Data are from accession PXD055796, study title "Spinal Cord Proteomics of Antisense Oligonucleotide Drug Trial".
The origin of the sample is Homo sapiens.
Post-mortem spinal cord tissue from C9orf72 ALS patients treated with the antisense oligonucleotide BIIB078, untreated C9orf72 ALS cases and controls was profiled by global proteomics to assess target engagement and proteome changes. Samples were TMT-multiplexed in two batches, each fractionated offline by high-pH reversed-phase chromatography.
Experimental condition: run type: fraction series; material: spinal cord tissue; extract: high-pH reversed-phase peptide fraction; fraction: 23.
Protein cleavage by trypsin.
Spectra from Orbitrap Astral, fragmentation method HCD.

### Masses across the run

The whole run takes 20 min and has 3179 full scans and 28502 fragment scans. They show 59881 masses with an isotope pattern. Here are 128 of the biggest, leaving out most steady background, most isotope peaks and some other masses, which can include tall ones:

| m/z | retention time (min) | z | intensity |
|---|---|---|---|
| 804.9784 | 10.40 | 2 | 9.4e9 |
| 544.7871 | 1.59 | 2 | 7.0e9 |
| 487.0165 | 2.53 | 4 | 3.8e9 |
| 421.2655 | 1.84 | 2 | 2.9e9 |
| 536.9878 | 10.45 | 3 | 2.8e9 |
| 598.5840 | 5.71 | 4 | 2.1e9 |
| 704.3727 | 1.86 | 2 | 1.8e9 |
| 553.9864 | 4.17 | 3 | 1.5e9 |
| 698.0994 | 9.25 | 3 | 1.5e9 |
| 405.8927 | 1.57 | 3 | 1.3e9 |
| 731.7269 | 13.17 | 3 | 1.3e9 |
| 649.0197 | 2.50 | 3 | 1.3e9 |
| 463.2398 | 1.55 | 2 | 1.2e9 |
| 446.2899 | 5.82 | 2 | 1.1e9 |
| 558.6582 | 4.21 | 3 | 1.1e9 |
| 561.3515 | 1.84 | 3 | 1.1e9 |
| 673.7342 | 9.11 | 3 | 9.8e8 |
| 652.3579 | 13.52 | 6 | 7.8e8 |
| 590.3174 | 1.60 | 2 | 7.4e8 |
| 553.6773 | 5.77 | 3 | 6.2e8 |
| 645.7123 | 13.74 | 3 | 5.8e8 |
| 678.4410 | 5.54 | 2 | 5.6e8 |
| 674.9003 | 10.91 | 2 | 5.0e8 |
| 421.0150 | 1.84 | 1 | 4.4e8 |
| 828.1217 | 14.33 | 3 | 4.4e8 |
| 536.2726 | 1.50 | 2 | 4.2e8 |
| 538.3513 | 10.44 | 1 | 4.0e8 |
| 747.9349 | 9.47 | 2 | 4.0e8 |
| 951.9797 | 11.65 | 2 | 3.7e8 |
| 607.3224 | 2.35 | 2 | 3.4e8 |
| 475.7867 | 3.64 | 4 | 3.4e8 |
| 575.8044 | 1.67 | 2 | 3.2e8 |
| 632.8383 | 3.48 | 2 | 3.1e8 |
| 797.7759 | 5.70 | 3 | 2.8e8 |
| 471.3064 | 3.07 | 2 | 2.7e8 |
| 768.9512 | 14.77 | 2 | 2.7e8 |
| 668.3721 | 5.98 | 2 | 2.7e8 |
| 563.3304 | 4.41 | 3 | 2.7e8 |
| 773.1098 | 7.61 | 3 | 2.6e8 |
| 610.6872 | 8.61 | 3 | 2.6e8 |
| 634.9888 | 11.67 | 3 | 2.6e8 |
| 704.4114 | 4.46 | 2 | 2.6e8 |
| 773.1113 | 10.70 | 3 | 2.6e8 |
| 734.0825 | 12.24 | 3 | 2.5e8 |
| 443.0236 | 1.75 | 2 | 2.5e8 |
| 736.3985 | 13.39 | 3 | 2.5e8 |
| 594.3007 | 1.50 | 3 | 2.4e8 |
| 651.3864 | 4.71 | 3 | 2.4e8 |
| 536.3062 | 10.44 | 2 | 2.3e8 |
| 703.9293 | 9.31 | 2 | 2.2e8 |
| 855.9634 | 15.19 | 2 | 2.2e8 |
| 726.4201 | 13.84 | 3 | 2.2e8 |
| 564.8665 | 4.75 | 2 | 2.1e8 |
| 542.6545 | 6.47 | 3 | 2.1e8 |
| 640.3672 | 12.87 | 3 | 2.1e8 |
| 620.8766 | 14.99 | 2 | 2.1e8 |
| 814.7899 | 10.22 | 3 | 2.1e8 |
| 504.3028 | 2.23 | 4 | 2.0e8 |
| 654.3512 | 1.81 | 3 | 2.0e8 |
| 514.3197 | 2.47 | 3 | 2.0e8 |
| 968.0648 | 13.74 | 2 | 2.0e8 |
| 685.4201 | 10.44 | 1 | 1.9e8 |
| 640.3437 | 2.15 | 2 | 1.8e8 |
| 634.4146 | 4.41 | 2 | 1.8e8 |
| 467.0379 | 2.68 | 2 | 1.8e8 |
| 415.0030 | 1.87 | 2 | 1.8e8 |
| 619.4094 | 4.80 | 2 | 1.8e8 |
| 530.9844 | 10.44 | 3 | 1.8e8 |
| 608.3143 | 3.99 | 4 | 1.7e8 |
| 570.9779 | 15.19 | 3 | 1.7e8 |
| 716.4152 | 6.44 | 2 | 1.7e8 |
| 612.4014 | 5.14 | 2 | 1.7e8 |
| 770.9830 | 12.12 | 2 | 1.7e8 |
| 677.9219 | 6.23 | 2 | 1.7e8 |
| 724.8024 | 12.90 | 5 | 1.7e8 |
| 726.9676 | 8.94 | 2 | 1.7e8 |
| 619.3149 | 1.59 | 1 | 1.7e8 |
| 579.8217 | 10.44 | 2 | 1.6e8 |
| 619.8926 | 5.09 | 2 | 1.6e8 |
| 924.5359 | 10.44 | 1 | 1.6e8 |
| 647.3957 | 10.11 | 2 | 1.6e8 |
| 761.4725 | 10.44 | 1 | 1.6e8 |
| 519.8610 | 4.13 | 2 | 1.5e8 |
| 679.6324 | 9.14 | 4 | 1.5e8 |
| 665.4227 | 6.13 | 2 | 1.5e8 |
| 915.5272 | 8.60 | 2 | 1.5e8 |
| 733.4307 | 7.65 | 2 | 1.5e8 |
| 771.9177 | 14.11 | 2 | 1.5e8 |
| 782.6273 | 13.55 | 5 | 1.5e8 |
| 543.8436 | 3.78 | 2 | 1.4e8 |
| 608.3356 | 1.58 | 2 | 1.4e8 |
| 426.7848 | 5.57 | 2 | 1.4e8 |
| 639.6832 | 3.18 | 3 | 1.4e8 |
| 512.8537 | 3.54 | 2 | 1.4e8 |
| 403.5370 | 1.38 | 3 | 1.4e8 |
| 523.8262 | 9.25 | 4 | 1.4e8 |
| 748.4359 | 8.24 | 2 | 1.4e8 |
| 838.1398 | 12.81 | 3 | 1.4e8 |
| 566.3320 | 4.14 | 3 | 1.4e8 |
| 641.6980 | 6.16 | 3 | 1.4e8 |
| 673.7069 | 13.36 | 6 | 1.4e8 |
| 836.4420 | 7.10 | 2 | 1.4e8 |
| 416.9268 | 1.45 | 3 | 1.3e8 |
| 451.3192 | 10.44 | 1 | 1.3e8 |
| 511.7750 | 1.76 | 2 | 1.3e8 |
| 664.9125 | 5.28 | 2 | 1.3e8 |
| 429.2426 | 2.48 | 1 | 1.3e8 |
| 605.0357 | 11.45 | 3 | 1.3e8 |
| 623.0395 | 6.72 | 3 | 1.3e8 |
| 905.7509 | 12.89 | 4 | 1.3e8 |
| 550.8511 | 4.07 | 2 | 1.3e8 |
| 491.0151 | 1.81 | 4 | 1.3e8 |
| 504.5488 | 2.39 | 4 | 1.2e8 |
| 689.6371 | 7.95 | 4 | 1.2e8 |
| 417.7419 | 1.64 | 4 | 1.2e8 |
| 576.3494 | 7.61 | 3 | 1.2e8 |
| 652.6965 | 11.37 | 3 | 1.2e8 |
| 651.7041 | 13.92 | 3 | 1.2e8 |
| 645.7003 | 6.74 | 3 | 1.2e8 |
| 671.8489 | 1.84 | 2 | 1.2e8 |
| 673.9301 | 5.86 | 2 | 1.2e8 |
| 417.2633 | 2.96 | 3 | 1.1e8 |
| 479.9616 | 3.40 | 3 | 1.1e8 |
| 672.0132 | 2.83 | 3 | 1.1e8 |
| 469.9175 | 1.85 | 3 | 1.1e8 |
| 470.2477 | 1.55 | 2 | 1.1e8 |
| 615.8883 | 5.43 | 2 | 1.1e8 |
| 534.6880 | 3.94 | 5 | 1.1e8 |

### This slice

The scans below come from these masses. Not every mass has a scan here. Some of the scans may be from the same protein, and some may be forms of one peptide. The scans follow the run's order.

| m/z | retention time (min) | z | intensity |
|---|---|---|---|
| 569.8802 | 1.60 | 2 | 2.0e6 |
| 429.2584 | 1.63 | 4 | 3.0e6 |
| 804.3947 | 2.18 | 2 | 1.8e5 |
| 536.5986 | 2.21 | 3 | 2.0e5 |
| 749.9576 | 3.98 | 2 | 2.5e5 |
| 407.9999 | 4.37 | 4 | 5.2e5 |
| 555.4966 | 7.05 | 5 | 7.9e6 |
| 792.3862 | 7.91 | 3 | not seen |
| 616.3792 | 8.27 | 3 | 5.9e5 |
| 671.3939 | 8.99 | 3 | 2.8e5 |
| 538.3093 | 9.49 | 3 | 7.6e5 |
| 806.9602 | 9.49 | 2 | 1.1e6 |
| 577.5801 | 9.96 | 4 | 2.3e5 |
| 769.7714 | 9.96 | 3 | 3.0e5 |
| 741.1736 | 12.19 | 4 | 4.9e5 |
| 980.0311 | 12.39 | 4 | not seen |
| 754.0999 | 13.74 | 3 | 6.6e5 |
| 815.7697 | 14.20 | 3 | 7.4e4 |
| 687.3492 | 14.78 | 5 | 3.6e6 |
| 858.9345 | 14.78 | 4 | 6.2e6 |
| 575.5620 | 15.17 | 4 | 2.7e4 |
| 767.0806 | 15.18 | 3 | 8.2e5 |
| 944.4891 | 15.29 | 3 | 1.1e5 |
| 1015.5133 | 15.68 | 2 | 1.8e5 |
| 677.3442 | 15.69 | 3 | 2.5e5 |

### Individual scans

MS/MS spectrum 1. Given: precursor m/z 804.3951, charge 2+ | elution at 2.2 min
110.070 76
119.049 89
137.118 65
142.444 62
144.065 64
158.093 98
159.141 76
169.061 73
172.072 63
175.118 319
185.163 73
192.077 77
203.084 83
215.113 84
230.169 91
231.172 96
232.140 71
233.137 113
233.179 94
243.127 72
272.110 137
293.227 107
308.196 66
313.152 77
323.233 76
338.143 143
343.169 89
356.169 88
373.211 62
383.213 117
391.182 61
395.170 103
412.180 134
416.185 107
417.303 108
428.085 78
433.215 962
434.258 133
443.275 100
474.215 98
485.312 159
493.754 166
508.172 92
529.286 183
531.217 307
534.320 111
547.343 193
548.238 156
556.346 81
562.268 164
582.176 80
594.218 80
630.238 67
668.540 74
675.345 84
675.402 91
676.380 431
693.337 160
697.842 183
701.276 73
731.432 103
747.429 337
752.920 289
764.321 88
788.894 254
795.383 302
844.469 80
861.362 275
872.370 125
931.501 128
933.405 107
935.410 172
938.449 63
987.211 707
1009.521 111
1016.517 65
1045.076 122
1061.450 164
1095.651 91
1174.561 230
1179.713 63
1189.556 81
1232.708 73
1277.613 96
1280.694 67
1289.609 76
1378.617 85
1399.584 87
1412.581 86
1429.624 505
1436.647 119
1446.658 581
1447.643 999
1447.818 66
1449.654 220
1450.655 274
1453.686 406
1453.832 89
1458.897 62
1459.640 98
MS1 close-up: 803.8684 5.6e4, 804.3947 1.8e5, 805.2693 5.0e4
Candidate peptides:
  (tmtpro)-ELEAPSEDNSGR, probability 0.99
Peak identities: 175.118 is y1, 232.140 is y2, 433.215 is y4, 548.238 is y5, 764.321 is y7, 861.362 is y8, 1061.450 is y10, 434.258 is b1, 547.343 is b2, 676.380 is b3, 747.429 is b4, 844.469 is b5, 931.501 is b6, 1289.609 is b9, 158.093 is y1-NH3, 215.113 is y2-NH3, 416.185 is y4-NH3, 531.217 is y5-NH3, 795.383 is parent-H2O²⁺, 630.238 is PSEDNS internal

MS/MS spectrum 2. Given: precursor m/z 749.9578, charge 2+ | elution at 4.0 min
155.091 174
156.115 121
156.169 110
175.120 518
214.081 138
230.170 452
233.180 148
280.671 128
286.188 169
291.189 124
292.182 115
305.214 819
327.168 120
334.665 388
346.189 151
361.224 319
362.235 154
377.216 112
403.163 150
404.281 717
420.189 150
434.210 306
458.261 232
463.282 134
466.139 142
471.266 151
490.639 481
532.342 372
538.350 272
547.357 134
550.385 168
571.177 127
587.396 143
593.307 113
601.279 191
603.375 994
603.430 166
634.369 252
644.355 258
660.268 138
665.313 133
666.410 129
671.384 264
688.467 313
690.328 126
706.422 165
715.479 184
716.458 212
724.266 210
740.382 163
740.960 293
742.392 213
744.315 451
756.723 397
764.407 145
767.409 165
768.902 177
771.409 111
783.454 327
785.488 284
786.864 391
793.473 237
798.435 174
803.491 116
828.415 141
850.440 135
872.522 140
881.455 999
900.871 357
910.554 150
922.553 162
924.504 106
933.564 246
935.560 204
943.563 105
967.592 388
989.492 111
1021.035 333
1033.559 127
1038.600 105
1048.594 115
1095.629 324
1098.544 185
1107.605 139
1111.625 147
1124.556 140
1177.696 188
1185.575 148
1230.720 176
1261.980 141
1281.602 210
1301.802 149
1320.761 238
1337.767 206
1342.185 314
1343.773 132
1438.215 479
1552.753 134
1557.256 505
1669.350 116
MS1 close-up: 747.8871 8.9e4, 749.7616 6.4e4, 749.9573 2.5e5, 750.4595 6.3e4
Candidate peptides:
  (tmtpro)-VQALSSASK(tmtpro), probability 0.99
Peak identities: 538.350 is y2, 783.454 is y5, 1095.629 is y8, 404.281 is b1, 532.342 is b2, 603.375 is b3, 716.458 is b4, 803.491 is b5, 1048.594 is b8, 785.488 is b5-H2O, 872.522 is b6-H2O, 688.467 is a4, 305.214 is cleaved tag

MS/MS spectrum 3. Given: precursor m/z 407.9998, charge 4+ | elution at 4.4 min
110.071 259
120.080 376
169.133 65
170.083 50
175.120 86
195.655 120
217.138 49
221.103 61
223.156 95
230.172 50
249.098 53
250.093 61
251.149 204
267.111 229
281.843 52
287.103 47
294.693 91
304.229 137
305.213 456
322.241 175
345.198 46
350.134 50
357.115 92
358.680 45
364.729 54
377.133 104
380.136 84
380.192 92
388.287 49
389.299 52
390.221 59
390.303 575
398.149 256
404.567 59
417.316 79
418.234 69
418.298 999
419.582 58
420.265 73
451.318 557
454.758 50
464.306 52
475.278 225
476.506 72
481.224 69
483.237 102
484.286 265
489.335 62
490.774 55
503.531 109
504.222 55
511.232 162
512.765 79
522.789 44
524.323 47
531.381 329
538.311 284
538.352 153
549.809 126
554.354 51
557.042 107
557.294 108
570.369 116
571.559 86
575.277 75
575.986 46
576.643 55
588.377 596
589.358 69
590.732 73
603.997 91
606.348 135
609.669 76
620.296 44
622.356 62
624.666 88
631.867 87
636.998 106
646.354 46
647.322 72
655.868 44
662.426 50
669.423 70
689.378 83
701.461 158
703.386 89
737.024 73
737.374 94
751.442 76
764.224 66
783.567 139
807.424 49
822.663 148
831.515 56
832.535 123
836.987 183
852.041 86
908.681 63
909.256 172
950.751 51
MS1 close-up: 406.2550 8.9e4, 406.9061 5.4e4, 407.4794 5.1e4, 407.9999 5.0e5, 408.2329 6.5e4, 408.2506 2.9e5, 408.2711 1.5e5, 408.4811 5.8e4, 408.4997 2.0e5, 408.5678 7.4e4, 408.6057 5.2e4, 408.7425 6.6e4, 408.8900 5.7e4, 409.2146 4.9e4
Candidate peptides:
  (tmtpro)-ILMEHIHK(tmtpro), probability 0.99
Peak identities: 451.318 is y1, 588.377 is y2, 294.693 is y2²⁺, 701.461 is y3, 484.286 is y5²⁺, 549.809 is y6²⁺, 606.348 is y7²⁺, 404.567 is y7³⁺, 418.298 is b1, 531.381 is b2, 662.426 is b3, 570.369 is y2-H2O, 475.278 is y5-H2O²⁺, 390.303 is a1, 380.136 is MEH-H2O internal, 380.192 is EHI internal, 398.149 is MEH internal, 511.232 is LMEH internal, 110.071 is imm H, 305.213 is cleaved tag

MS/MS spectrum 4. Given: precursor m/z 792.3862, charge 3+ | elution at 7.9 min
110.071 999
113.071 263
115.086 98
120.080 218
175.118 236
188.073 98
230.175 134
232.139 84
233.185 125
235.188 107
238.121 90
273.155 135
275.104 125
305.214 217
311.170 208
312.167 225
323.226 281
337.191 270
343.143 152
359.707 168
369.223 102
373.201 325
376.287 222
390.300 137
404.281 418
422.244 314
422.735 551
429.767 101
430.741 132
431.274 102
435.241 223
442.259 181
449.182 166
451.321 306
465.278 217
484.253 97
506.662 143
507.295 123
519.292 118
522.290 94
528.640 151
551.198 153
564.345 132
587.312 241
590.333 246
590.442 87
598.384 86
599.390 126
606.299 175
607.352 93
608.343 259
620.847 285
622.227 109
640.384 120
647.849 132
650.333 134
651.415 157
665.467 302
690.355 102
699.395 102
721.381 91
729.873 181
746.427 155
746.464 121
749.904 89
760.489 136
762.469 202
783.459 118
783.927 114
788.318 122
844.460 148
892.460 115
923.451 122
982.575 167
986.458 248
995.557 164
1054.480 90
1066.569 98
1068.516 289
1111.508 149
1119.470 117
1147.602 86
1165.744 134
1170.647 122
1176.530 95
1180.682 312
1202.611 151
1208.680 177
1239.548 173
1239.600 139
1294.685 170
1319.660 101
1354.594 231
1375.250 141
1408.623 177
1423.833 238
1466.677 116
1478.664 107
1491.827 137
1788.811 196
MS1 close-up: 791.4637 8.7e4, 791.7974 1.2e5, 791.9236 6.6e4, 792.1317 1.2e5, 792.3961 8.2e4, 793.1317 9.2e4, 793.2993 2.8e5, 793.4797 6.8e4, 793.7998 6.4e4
Candidate peptides:
  (tmtpro)-AMTHVINQGMAM(ox)YWGTSR as its M+1 isotope, probability 0.45
  (tmtpro)-AMTHVINQGM(ox)AMYWGTSR as its M+1 isotope, probability 0.10
The site of the modification is ambiguous.
Peak identities for the leading candidate: 175.118 is y1, 606.299 is y5, 507.295 is b2, 608.343 is b3, 373.201 is b4²⁺, 844.460 is b5, 422.735 is b5²⁺, 729.873 is b11²⁺, 1239.548 is y11-CH4SO, 1466.677 is y13-CH4SO, 590.333 is b3-H2O, 110.071 is imm H, 305.214 is cleaved tag

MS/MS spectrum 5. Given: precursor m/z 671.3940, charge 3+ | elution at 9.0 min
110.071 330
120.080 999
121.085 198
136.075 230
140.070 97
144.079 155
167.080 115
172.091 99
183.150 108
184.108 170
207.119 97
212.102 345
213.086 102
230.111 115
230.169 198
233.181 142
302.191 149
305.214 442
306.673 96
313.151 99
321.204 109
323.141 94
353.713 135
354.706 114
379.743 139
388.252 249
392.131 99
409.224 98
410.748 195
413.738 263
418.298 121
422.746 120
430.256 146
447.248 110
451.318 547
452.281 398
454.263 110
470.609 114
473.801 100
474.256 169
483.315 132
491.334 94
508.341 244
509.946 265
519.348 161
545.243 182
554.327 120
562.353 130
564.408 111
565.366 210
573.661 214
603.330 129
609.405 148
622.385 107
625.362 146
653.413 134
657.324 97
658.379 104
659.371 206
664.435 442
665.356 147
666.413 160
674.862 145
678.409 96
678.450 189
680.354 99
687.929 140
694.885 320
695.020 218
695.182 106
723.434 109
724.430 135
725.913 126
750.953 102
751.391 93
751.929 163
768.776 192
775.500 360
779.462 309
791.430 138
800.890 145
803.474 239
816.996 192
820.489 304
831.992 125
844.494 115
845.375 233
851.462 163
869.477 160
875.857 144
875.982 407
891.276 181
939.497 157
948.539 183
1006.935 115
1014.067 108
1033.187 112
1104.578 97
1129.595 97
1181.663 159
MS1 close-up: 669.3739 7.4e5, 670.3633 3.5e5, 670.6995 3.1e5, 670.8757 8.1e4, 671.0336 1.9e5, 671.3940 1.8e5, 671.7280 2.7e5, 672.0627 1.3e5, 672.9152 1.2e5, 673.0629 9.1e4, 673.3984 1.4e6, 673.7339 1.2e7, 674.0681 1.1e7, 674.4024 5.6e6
Candidate peptides:
  (tmtpro)-FIVDQTQTPNLK(tmtpro), probability 0.99
Peak identities: 451.318 is y1, 564.408 is y2, 678.450 is y3, 775.500 is y4, 388.252 is y4²⁺, 674.862 is y9²⁺, 452.281 is b1, 565.366 is b2, 664.435 is b3, 779.462 is b4, 379.743 is y4-NH3²⁺, 430.256 is y5-NH3²⁺, 313.151 is TPN internal, 120.080 is imm F, 305.214 is cleaved tag, 121.085 is imm F 13C

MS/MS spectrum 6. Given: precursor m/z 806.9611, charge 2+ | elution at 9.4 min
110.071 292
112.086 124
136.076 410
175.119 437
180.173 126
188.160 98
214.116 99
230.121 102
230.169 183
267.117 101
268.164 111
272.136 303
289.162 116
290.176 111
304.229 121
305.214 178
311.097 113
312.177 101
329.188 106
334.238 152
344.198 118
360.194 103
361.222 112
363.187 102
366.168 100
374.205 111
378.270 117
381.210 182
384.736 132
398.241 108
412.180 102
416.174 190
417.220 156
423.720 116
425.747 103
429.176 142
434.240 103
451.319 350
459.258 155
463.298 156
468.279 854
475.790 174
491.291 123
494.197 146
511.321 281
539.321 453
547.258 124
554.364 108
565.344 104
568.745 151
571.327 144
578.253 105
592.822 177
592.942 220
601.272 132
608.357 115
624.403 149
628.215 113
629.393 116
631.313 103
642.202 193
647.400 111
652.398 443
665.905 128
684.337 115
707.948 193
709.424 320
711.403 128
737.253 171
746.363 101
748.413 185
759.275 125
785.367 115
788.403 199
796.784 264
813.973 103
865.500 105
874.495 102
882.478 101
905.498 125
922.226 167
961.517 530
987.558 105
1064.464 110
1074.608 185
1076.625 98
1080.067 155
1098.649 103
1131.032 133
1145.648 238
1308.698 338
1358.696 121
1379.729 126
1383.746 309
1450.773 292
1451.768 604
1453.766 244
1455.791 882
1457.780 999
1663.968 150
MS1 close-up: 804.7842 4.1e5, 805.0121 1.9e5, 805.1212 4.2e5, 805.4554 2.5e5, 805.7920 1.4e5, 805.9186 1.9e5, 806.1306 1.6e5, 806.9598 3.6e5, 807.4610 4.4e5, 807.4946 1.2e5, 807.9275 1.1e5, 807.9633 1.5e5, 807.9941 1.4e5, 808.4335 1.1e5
Candidate peptides:
  (tmtpro)-YAIGVGLAFQNR, probability 0.99
Peak identities: 175.119 is y1, 289.162 is y2, 417.220 is y3, 748.413 is y6, 961.517 is y9, 1074.608 is y10, 1145.648 is y11, 468.279 is b1, 539.321 is b2, 652.398 is b3, 709.424 is b4, 865.500 is b6, 272.136 is y2-NH3, 547.258 is y4-NH3, 788.403 is y7-NH3, 511.321 is a2, 624.403 is a3, 112.086 is imm R-NH3, 136.076 is imm Y, 305.214 is cleaved tag

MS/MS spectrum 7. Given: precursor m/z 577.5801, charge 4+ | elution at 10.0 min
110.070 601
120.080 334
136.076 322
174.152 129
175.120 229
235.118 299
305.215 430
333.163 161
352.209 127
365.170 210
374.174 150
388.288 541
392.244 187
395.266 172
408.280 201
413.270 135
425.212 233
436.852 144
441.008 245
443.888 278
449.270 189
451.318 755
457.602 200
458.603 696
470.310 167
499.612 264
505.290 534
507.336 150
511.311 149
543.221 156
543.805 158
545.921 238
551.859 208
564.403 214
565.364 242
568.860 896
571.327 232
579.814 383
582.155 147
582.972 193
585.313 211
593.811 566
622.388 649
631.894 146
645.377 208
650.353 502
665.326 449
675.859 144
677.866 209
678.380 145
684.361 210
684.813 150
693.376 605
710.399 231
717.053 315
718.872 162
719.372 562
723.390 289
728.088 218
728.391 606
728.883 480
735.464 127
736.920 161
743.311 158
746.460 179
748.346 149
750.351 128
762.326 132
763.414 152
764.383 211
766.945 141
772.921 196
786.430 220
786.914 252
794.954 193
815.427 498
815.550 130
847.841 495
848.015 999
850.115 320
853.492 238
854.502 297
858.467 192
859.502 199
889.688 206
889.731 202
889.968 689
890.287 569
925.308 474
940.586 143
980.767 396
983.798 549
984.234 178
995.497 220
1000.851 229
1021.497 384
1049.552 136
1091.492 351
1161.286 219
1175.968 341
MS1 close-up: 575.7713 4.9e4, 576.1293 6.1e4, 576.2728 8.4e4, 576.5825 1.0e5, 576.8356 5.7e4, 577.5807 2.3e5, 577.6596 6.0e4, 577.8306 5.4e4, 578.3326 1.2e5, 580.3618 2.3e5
Candidate peptides:
  (tmtpro)-EAC(cam)ITLGHLSSVLGNK(tmtpro), probability 0.99
Peak identities: 451.318 is y1, 565.364 is y2, 622.388 is y3, 735.464 is y4, 505.290 is b2, 665.326 is b3, 1049.552 is b7, 593.811 is b8²⁺, 650.353 is b9²⁺, 786.914 is b12²⁺, 728.391 is b11-H2O²⁺, 110.070 is imm H, 305.215 is cleaved tag

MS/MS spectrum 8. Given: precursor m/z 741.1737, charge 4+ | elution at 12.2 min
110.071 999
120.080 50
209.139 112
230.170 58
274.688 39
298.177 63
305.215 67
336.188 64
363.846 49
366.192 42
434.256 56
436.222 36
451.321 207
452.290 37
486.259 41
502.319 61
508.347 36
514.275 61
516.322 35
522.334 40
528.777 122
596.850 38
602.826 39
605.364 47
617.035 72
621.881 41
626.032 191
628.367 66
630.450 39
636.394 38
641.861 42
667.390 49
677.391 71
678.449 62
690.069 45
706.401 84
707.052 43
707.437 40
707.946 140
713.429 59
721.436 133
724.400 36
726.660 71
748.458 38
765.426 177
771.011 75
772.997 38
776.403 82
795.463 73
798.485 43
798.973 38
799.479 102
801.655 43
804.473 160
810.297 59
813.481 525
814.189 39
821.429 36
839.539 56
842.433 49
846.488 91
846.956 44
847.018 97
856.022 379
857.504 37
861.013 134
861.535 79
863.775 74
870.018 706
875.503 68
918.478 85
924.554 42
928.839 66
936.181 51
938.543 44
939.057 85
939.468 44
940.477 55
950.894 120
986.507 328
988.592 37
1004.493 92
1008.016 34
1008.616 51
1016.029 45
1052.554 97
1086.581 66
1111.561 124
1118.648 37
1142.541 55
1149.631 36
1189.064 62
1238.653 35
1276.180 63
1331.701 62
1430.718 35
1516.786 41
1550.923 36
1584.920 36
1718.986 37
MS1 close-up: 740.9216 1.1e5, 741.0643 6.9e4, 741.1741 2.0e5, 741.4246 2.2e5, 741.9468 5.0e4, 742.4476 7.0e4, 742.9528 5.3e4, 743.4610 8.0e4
Candidate peptides:
  (tmtpro)-ESILQRPLSLPSLHVFGDTDK(tmtpro) as its M+1 isotope, probability 0.99
Peak identities: 451.321 is y1, 667.390 is y3, 986.507 is y6, 434.256 is b1, 875.503 is b5, 721.436 is b10²⁺, 813.481 is b12²⁺, 870.018 is b13²⁺, 938.543 is b14²⁺, 626.032 is b14³⁺, 765.426 is b18³⁺, 821.429 is y5-H2O, 857.504 is b5-H2O, 804.473 is b12-H2O²⁺, 861.013 is b13-H2O²⁺, 298.177 is PLS internal, 110.071 is imm H, 120.080 is imm F, 305.215 is cleaved tag

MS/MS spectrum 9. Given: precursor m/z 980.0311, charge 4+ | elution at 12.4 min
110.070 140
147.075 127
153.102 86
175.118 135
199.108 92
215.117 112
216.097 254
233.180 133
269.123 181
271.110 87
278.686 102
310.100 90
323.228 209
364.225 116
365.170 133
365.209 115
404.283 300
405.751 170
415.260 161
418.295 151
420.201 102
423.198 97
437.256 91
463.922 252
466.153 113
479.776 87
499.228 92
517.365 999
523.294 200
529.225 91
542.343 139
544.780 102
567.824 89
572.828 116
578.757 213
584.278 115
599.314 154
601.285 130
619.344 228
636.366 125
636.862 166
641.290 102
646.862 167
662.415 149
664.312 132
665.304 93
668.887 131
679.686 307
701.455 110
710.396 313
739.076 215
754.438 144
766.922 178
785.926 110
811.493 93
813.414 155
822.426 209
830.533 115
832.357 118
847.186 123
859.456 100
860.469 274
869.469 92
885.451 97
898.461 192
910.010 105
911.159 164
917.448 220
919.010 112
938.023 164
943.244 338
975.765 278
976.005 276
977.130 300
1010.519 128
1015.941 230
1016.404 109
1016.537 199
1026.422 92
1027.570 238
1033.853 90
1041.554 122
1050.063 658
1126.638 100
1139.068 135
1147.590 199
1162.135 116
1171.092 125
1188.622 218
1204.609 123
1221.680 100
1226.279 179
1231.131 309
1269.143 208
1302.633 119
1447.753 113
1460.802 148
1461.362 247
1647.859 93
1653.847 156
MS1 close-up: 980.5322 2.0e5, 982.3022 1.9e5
Candidate peptides:
  (tmtpro)-VIPSQESVQLASQFPGAITLTHSGGHFIPAAAPQR, probability 0.60
Peak identities: 175.118 is y1, 710.396 is y7, 1050.063 is y21²⁺, 1231.131 is y24²⁺, 404.283 is b1, 517.365 is b2, 701.455 is b4, 1147.590 is y11-NH3, 1204.609 is y12-NH3, 1041.554 is y21-NH3²⁺, 811.493 is b5-H2O, 1027.570 is b7-H2O, 1126.638 is b8-H2O, 975.765 is parent-NH3⁴⁺, 529.225 is PSQES internal, 110.070 is imm H

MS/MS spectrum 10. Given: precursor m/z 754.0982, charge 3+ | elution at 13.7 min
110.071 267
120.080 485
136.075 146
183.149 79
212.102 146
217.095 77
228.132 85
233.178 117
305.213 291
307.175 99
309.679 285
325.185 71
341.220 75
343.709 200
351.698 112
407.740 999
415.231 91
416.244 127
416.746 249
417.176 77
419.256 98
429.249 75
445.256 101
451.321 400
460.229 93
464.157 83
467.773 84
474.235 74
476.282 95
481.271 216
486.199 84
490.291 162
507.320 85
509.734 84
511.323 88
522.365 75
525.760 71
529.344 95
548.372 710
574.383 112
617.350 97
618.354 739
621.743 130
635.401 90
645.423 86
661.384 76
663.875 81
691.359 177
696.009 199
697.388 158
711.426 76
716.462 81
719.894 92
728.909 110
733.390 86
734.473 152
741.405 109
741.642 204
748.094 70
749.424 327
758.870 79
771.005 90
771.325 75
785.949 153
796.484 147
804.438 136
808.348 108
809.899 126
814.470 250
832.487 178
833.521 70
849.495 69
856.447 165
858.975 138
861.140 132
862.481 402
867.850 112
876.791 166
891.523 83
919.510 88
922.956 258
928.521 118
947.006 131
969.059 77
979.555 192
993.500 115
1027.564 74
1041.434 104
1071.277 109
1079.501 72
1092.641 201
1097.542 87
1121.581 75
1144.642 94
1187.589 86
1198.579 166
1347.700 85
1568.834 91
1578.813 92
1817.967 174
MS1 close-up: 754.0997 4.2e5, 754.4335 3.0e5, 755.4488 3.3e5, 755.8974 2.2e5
Candidate peptides:
  (tmtpro)-GGAQITFLATFDVSPK(tmtpro), probability 0.99
Peak identities: 451.321 is y1, 548.372 is y2, 635.401 is y3, 734.473 is y4, 849.495 is y5, 419.256 is b2, 490.291 is b3, 618.354 is b4, 832.487 is b6, 979.555 is b7, 1092.641 is b8, 716.462 is y4-H2O, 416.244 is y5-H2O²⁺, 416.746 is y5-NH3²⁺, 814.470 is b6-H2O, 748.094 is parent-H2O³⁺, 120.080 is imm F, 305.213 is cleaved tag

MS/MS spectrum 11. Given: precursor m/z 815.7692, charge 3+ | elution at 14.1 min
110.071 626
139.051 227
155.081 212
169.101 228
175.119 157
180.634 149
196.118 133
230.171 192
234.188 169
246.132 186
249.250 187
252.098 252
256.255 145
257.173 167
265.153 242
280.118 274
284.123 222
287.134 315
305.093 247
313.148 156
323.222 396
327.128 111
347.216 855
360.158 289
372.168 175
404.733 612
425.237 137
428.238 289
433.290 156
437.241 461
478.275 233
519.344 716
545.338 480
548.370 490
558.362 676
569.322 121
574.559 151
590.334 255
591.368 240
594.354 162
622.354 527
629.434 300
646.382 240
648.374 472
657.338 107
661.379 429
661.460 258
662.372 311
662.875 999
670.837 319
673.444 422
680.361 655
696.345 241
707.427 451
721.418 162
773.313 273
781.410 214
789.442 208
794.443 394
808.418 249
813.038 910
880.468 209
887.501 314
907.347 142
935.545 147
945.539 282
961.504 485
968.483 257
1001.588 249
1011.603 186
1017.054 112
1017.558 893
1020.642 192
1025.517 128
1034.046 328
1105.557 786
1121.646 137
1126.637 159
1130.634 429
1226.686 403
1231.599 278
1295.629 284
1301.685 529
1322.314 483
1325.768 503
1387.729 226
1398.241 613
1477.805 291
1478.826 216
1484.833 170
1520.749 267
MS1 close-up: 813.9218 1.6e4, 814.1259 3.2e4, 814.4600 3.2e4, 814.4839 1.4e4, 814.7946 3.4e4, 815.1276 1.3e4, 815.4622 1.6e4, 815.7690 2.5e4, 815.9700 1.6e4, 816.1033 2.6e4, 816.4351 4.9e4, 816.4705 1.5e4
Candidate peptides:
  (tmtpro)-M(ox)GLVSC(cam)GPPPELPLAQVFGR, probability 0.90
Peak identities: 175.119 is y1, 478.275 is y4, 887.501 is y8, 1226.686 is y11, 662.372 is y12²⁺, 1477.805 is y14, 622.354 is b3, 721.418 is b4, 968.483 is b6, 1025.517 is b7, 961.504 is b7-CH4SO, 594.354 is a3

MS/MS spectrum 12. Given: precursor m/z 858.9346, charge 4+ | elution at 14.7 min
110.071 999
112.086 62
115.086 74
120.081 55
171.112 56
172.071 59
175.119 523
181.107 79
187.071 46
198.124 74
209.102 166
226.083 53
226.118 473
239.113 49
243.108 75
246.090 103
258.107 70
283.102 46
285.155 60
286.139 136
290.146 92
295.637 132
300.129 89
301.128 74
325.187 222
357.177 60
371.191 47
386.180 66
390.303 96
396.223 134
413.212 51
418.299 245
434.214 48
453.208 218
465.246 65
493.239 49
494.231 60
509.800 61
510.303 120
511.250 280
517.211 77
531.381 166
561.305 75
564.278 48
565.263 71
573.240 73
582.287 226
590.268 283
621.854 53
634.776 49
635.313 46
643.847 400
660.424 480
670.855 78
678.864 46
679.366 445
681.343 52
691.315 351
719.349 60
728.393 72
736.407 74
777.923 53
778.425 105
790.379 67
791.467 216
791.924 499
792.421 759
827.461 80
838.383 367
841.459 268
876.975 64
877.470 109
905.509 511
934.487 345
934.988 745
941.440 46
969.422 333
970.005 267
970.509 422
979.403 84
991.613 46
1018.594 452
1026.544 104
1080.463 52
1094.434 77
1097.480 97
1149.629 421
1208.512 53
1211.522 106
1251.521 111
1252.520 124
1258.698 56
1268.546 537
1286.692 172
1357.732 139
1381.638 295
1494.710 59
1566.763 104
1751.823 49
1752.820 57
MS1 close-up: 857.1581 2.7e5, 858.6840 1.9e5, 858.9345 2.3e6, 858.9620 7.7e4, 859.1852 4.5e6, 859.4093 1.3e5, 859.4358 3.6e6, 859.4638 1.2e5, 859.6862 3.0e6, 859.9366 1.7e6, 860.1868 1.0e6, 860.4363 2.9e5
Candidate peptides:
  (tmtpro)-LLEMNLMHAPQVADAILGNQMFTHYDR, probability 0.99
Peak identities: 175.119 is y1, 290.146 is y2, 453.208 is y3, 590.268 is y4, 295.637 is y4²⁺, 691.315 is y5, 838.383 is y6, 969.422 is y7, 1097.480 is y8, 1211.522 is y9, 1268.546 is y10, 634.776 is y10²⁺, 1381.638 is y11, 1494.710 is y12, 1751.823 is y15, 418.299 is b1, 531.381 is b2, 660.424 is b3, 791.467 is b4, 905.509 is b5, 1018.594 is b6, 1149.629 is b7, 1286.692 is b8, 643.847 is b8²⁺, 1357.732 is b9, 679.366 is b9²⁺, 791.924 is b11²⁺, 841.459 is b12²⁺, 876.975 is b13²⁺, 934.487 is b14²⁺, 970.005 is b15²⁺, 1026.544 is b16²⁺, 573.240 is y4-NH3, 1080.463 is y8-NH3, 1251.521 is y10-NH3, 670.855 is b9-NH3²⁺, 390.303 is a1, 1258.698 is a8, 171.112 is VA internal, 172.071 is GN internal, 181.107 is HA-CO internal, 187.071 is AD internal, 198.124 is PQ-CO internal, 209.102 is HA internal, 226.118 is PQ internal, 239.113 is TH internal, 243.108 is NQ internal, 246.090 is MN internal, 258.107 is ADA internal, 285.155 is LGN internal, 286.139 is VAD internal, 300.129 is GNQ internal, 301.128 is HY internal, 325.187 is PQV internal, 357.177 is VADA internal, 371.191 is ADAI internal, 386.180 is FTH internal, 396.223 is APQV internal, 413.212 is LGNQ internal, 434.214 is HAPQ internal, 511.250 is PQVAD internal, 582.287 is PQVADA internal, 110.071 is imm H, 112.086 is imm R-NH3, 120.081 is imm F, 792.421 is b11²⁺ 13C, 877.470 is b13²⁺ 13C, 934.988 is b14²⁺ 13C, 970.509 is b15²⁺ 13C, 1252.520 is y10-NH3 13C, 1752.820 is y15 13C

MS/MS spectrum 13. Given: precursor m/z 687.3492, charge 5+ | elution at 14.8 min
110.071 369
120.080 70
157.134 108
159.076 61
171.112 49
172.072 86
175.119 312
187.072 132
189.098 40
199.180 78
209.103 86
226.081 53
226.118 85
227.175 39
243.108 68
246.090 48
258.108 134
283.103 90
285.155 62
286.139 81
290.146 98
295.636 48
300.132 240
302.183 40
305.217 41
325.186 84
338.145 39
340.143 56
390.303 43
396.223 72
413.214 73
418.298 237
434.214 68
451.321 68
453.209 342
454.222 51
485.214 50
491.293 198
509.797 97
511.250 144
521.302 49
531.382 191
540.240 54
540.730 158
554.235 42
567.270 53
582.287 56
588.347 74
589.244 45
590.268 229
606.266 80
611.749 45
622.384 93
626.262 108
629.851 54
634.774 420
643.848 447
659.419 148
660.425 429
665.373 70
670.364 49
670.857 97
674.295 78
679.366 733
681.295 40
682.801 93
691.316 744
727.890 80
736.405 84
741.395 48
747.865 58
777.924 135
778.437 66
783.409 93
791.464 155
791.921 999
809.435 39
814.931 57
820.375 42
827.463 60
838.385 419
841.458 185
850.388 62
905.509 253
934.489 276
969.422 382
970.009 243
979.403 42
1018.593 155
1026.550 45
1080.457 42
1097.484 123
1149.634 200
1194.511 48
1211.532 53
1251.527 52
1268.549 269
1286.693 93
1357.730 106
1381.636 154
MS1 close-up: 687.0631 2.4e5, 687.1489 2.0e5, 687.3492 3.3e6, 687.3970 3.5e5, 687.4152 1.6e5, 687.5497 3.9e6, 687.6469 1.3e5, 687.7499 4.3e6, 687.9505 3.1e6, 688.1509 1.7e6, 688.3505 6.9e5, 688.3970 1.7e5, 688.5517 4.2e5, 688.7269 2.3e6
The same neutral mass as scan 12, in a different charge state and at about the same time. The peaks in common include that scan's y5, y6, y7, y8, y9, y10, y10²⁺ and y11.
Candidate peptides:
  (tmtpro)-LLEMNLMHAPQVADAILGNQMFTHYDR, probability 0.99
Peak identities: 175.119 is y1, 290.146 is y2, 453.209 is y3, 590.268 is y4, 295.636 is y4²⁺, 691.316 is y5, 838.385 is y6, 969.422 is y7, 485.214 is y7²⁺, 1097.484 is y8, 1211.532 is y9, 606.266 is y9²⁺, 1268.549 is y10, 634.774 is y10²⁺, 1381.636 is y11, 747.865 is y12²⁺, 418.298 is b1, 531.382 is b2, 660.425 is b3, 791.464 is b4, 905.509 is b5, 1018.593 is b6, 1149.634 is b7, 1286.693 is b8, 643.848 is b8²⁺, 1357.730 is b9, 679.366 is b9²⁺, 727.890 is b10²⁺, 791.921 is b11²⁺, 841.458 is b12²⁺, 934.489 is b14²⁺, 970.009 is b15²⁺, 1026.550 is b16²⁺, 674.295 is y5-NH3, 820.375 is y6-H2O, 1080.457 is y8-NH3, 540.240 is y8-H2O²⁺, 540.730 is y8-NH3²⁺, 1251.527 is y10-NH3, 626.262 is y10-NH3²⁺, 682.801 is y11-NH3²⁺, 670.364 is b9-H2O²⁺, 670.857 is b9-NH3²⁺, 783.409 is b11-NH3²⁺, 390.303 is a1, 159.076 is AD-CO internal, 171.112 is VA internal, 172.072 is GN internal, 187.072 is AD internal, 199.180 is IL-CO internal, 209.103 is HA internal, 226.118 is PQ internal, 227.175 is IL internal, 243.108 is NQ internal, 246.090 is MN internal, 258.108 is ADA internal, 285.155 is LGN internal, 286.139 is VAD internal, 300.132 is GNQ internal, 325.186 is PQV internal, 340.143 is MHA internal, 396.223 is APQV internal, 413.214 is LGNQ internal, 434.214 is HAPQ internal, 511.250 is PQVAD internal, 582.287 is PQVADA internal, 110.071 is imm H, 120.080 is imm F

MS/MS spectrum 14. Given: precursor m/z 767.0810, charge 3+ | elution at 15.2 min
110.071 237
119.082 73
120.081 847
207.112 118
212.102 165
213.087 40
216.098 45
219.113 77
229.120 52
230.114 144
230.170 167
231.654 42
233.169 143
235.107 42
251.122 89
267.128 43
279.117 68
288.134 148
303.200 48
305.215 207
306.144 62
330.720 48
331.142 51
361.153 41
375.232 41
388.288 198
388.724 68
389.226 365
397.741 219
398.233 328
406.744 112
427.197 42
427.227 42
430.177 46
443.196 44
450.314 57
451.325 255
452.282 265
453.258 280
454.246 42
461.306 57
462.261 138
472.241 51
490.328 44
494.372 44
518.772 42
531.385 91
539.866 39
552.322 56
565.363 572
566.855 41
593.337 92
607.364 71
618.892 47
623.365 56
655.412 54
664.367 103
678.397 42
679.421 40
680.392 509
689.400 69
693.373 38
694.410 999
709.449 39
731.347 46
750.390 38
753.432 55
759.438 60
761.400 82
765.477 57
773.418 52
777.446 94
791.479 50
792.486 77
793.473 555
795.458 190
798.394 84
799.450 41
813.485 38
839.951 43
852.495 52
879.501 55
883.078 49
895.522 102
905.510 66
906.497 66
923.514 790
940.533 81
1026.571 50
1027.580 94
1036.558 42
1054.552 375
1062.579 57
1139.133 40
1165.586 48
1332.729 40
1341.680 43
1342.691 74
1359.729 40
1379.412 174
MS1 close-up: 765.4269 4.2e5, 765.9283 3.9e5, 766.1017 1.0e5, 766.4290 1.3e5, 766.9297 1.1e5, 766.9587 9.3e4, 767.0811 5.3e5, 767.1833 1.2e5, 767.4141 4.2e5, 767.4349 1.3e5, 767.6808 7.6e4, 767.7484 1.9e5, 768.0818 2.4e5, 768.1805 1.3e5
Candidate peptides:
  (tmtpro)-FLETQMFASFIDNK(tmtpro), probability 0.99
Peak identities: 451.325 is y1, 680.392 is y3, 793.473 is y4, 940.533 is y5, 1027.580 is y6, 452.282 is b1, 565.363 is b2, 694.410 is b3, 795.458 is b4, 923.514 is b5, 1054.552 is b6, 388.724 is y4-NH3²⁺, 462.261 is y5-NH3²⁺, 777.446 is b4-H2O, 905.510 is b5-H2O, 906.497 is b5-NH3, 1036.558 is b6-H2O, 1341.680 is b9-H2O, 895.522 is a5, 761.400 is parent-NH3³⁺, 207.112 is SF-CO internal, 212.102 is TQ-H2O internal, 219.113 is FA internal, 229.120 is ID internal, 230.114 is TQ internal, 235.107 is SF internal, 251.122 is MF-CO internal, 279.117 is MF internal, 288.134 is FAS-H2O internal, 306.144 is FAS internal, 361.153 is TQM internal, 472.241 is LETQ internal, 120.081 is imm F, 305.215 is cleaved tag

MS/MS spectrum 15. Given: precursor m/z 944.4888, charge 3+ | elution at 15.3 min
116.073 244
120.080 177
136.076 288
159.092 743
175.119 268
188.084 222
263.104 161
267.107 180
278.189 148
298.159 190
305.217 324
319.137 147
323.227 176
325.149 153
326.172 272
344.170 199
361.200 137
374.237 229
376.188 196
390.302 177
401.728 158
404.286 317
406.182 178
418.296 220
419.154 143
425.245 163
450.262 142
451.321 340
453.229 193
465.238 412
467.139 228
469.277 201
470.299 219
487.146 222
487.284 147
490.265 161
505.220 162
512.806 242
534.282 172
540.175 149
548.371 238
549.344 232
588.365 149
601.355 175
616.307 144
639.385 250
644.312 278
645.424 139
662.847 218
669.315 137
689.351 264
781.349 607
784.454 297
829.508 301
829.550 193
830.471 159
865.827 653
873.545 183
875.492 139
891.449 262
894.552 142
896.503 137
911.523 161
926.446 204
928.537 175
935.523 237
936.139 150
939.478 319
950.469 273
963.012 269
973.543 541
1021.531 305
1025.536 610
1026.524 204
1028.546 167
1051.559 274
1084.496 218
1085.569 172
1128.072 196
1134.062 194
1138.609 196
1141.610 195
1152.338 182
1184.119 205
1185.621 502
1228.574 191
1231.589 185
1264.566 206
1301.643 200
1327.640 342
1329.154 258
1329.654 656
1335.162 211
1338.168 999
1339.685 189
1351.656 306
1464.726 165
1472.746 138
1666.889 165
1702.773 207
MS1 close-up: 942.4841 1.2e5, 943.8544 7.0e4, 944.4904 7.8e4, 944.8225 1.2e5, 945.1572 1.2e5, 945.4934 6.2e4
Candidate peptides:
  (tmtpro)-C(cam)LFTC(cam)YDLLRPDVVLETAWR, probability 0.45
Peak identities: 175.119 is y1, 361.200 is y2, 973.543 is y8, 487.284 is y8²⁺, 1185.621 is y10, 784.454 is y13²⁺, 1184.119 is y19²⁺, 465.238 is b1, 1264.566 is b7, 1085.569 is b15²⁺, 1329.154 is b19²⁺, 344.170 is y2-NH3, 644.312 is y5-H2O, 662.847 is y11-NH3²⁺, 1472.746 is b9-H2O, 540.175 is TC(cam)YD internal, 120.080 is imm F, 136.076 is imm Y, 159.092 is imm W, 305.217 is cleaved tag, 1329.654 is b19²⁺ 13C

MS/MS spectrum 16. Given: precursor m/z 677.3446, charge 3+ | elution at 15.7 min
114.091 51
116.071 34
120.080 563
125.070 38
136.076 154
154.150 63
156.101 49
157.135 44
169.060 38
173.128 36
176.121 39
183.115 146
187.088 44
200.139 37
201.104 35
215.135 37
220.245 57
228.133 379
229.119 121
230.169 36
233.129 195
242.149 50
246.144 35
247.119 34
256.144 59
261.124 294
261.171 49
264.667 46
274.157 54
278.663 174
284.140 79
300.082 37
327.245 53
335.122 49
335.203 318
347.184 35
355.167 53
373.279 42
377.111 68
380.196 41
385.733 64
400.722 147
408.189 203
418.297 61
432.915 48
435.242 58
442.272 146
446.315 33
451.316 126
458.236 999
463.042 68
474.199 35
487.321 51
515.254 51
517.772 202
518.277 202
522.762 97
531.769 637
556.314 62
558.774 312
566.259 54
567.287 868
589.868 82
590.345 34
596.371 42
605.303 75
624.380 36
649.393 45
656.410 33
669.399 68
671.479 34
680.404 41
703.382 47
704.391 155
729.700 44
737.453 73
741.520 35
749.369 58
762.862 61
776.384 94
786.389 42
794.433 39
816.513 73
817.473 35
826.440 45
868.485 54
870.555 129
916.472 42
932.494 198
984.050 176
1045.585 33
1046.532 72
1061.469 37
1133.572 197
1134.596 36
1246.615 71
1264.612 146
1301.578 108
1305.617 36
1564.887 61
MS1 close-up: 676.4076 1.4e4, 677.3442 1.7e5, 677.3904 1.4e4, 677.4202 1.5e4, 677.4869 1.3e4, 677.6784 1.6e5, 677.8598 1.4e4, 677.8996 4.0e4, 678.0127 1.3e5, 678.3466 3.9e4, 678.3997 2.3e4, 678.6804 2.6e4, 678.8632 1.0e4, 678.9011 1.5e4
Candidate peptides:
  (tmtpro)-HNIMDFAMPYFIQV, probability 0.99
Peak identities: 246.144 is y2, 442.272 is b1, 556.314 is b2, 278.663 is b2²⁺, 669.399 is b3, 335.203 is b3²⁺, 400.722 is b4²⁺, 458.236 is b5²⁺, 531.769 is b6²⁺, 1133.572 is b7, 567.287 is b7²⁺, 1264.612 is b8, 762.862 is b10²⁺, 228.133 is y2-H2O, 229.119 is y2-NH3, 522.762 is b6-H2O²⁺, 558.774 is b7-NH3²⁺, 233.129 is PY-CO internal, 242.149 is IQ internal, 261.124 is PY internal, 408.189 is PYF internal, 474.199 is NIMD internal, 120.080 is imm F, 136.076 is imm Y

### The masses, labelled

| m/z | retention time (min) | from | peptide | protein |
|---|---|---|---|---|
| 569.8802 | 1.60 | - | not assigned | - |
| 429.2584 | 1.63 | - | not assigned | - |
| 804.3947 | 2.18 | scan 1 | (tmtpro)-ELEAPSEDNSGR | BCAN |
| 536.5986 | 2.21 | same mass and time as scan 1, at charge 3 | (tmtpro)-ELEAPSEDNSGR | BCAN |
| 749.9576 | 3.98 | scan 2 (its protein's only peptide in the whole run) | (tmtpro)-VQALSSASK(tmtpro) | EFHD1 (rests on one peptide) |
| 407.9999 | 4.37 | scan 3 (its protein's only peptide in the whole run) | (tmtpro)-ILMEHIHK(tmtpro) | RPL19 (rests on one peptide) |
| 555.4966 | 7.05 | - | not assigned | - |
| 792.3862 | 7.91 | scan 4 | (tmtpro)-AMTHVINQGMAM(ox)YWGTSR as its M+1 isotope (only a guess) | KCNAB2 (or a close relative), if the peptide is right |
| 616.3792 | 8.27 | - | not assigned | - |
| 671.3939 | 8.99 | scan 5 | (tmtpro)-FIVDQTQTPNLK(tmtpro) | CLASP1 |
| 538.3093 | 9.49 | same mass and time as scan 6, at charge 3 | (tmtpro)-YAIGVGLAFQNR | ITGAX |
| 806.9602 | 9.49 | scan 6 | (tmtpro)-YAIGVGLAFQNR | ITGAX |
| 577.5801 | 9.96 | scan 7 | (tmtpro)-EAC(cam)ITLGHLSSVLGNK(tmtpro) | CLASP1 |
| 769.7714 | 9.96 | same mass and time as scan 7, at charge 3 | (tmtpro)-EAC(cam)ITLGHLSSVLGNK(tmtpro) | CLASP1 |
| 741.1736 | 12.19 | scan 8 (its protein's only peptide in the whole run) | (tmtpro)-ESILQRPLSLPSLHVFGDTDK(tmtpro) as its M+1 isotope | OVCA2 (rests on one peptide) |
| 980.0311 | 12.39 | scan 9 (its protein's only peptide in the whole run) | (tmtpro)-VIPSQESVQLASQFPGAITLTHSGGHFIPAAAPQR (uncertain) | OVCA2, if the peptide is right (rests on one peptide) |
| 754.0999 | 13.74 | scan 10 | (tmtpro)-GGAQITFLATFDVSPK(tmtpro) | ITGAX |
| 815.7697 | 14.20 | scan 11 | (tmtpro)-M(ox)GLVSC(cam)GPPPELPLAQVFGR | BCAN |
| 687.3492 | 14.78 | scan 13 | (tmtpro)-LLEMNLMHAPQVADAILGNQMFTHYDR | CLTC |
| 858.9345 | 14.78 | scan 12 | (tmtpro)-LLEMNLMHAPQVADAILGNQMFTHYDR | CLTC |
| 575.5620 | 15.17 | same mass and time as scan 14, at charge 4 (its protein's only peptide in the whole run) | (tmtpro)-FLETQMFASFIDNK(tmtpro) | DENND5A (rests on one peptide) |
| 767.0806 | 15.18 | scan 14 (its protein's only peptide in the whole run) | (tmtpro)-FLETQMFASFIDNK(tmtpro) | DENND5A (rests on one peptide) |
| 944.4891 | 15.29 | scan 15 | (tmtpro)-C(cam)LFTC(cam)YDLLRPDVVLETAWR (only a guess) | CLTC, if the peptide is right |
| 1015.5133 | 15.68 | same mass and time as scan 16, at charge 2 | (tmtpro)-HNIMDFAMPYFIQV | CLTC |
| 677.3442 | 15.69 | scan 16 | (tmtpro)-HNIMDFAMPYFIQV | CLTC |

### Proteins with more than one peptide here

- Scans 1 and 11: 2 peptides of Brevican core protein (BCAN, Q96GW7). These scans cover residues 606-617 and 810-829 of its 911 residues.
- Scans 5 and 7: 2 peptides of CLIP-associating protein 1 (CLASP1, Q7Z460). These scans cover residues 387-402 and 982-993 of its 1538 residues.
- Scans 6 and 10: 2 peptides of Integrin alpha-X (ITGAX, P20702). These scans cover residues 284-295 and 872-887 of its 1163 residues.
- Scans 12, 13 and 16: 2 peptides of Clathrin heavy chain 1 (CLTC, Q00610). These scans cover residues 584-610 and 1589-1602 of its 1675 residues. Scan 15 may belong here too.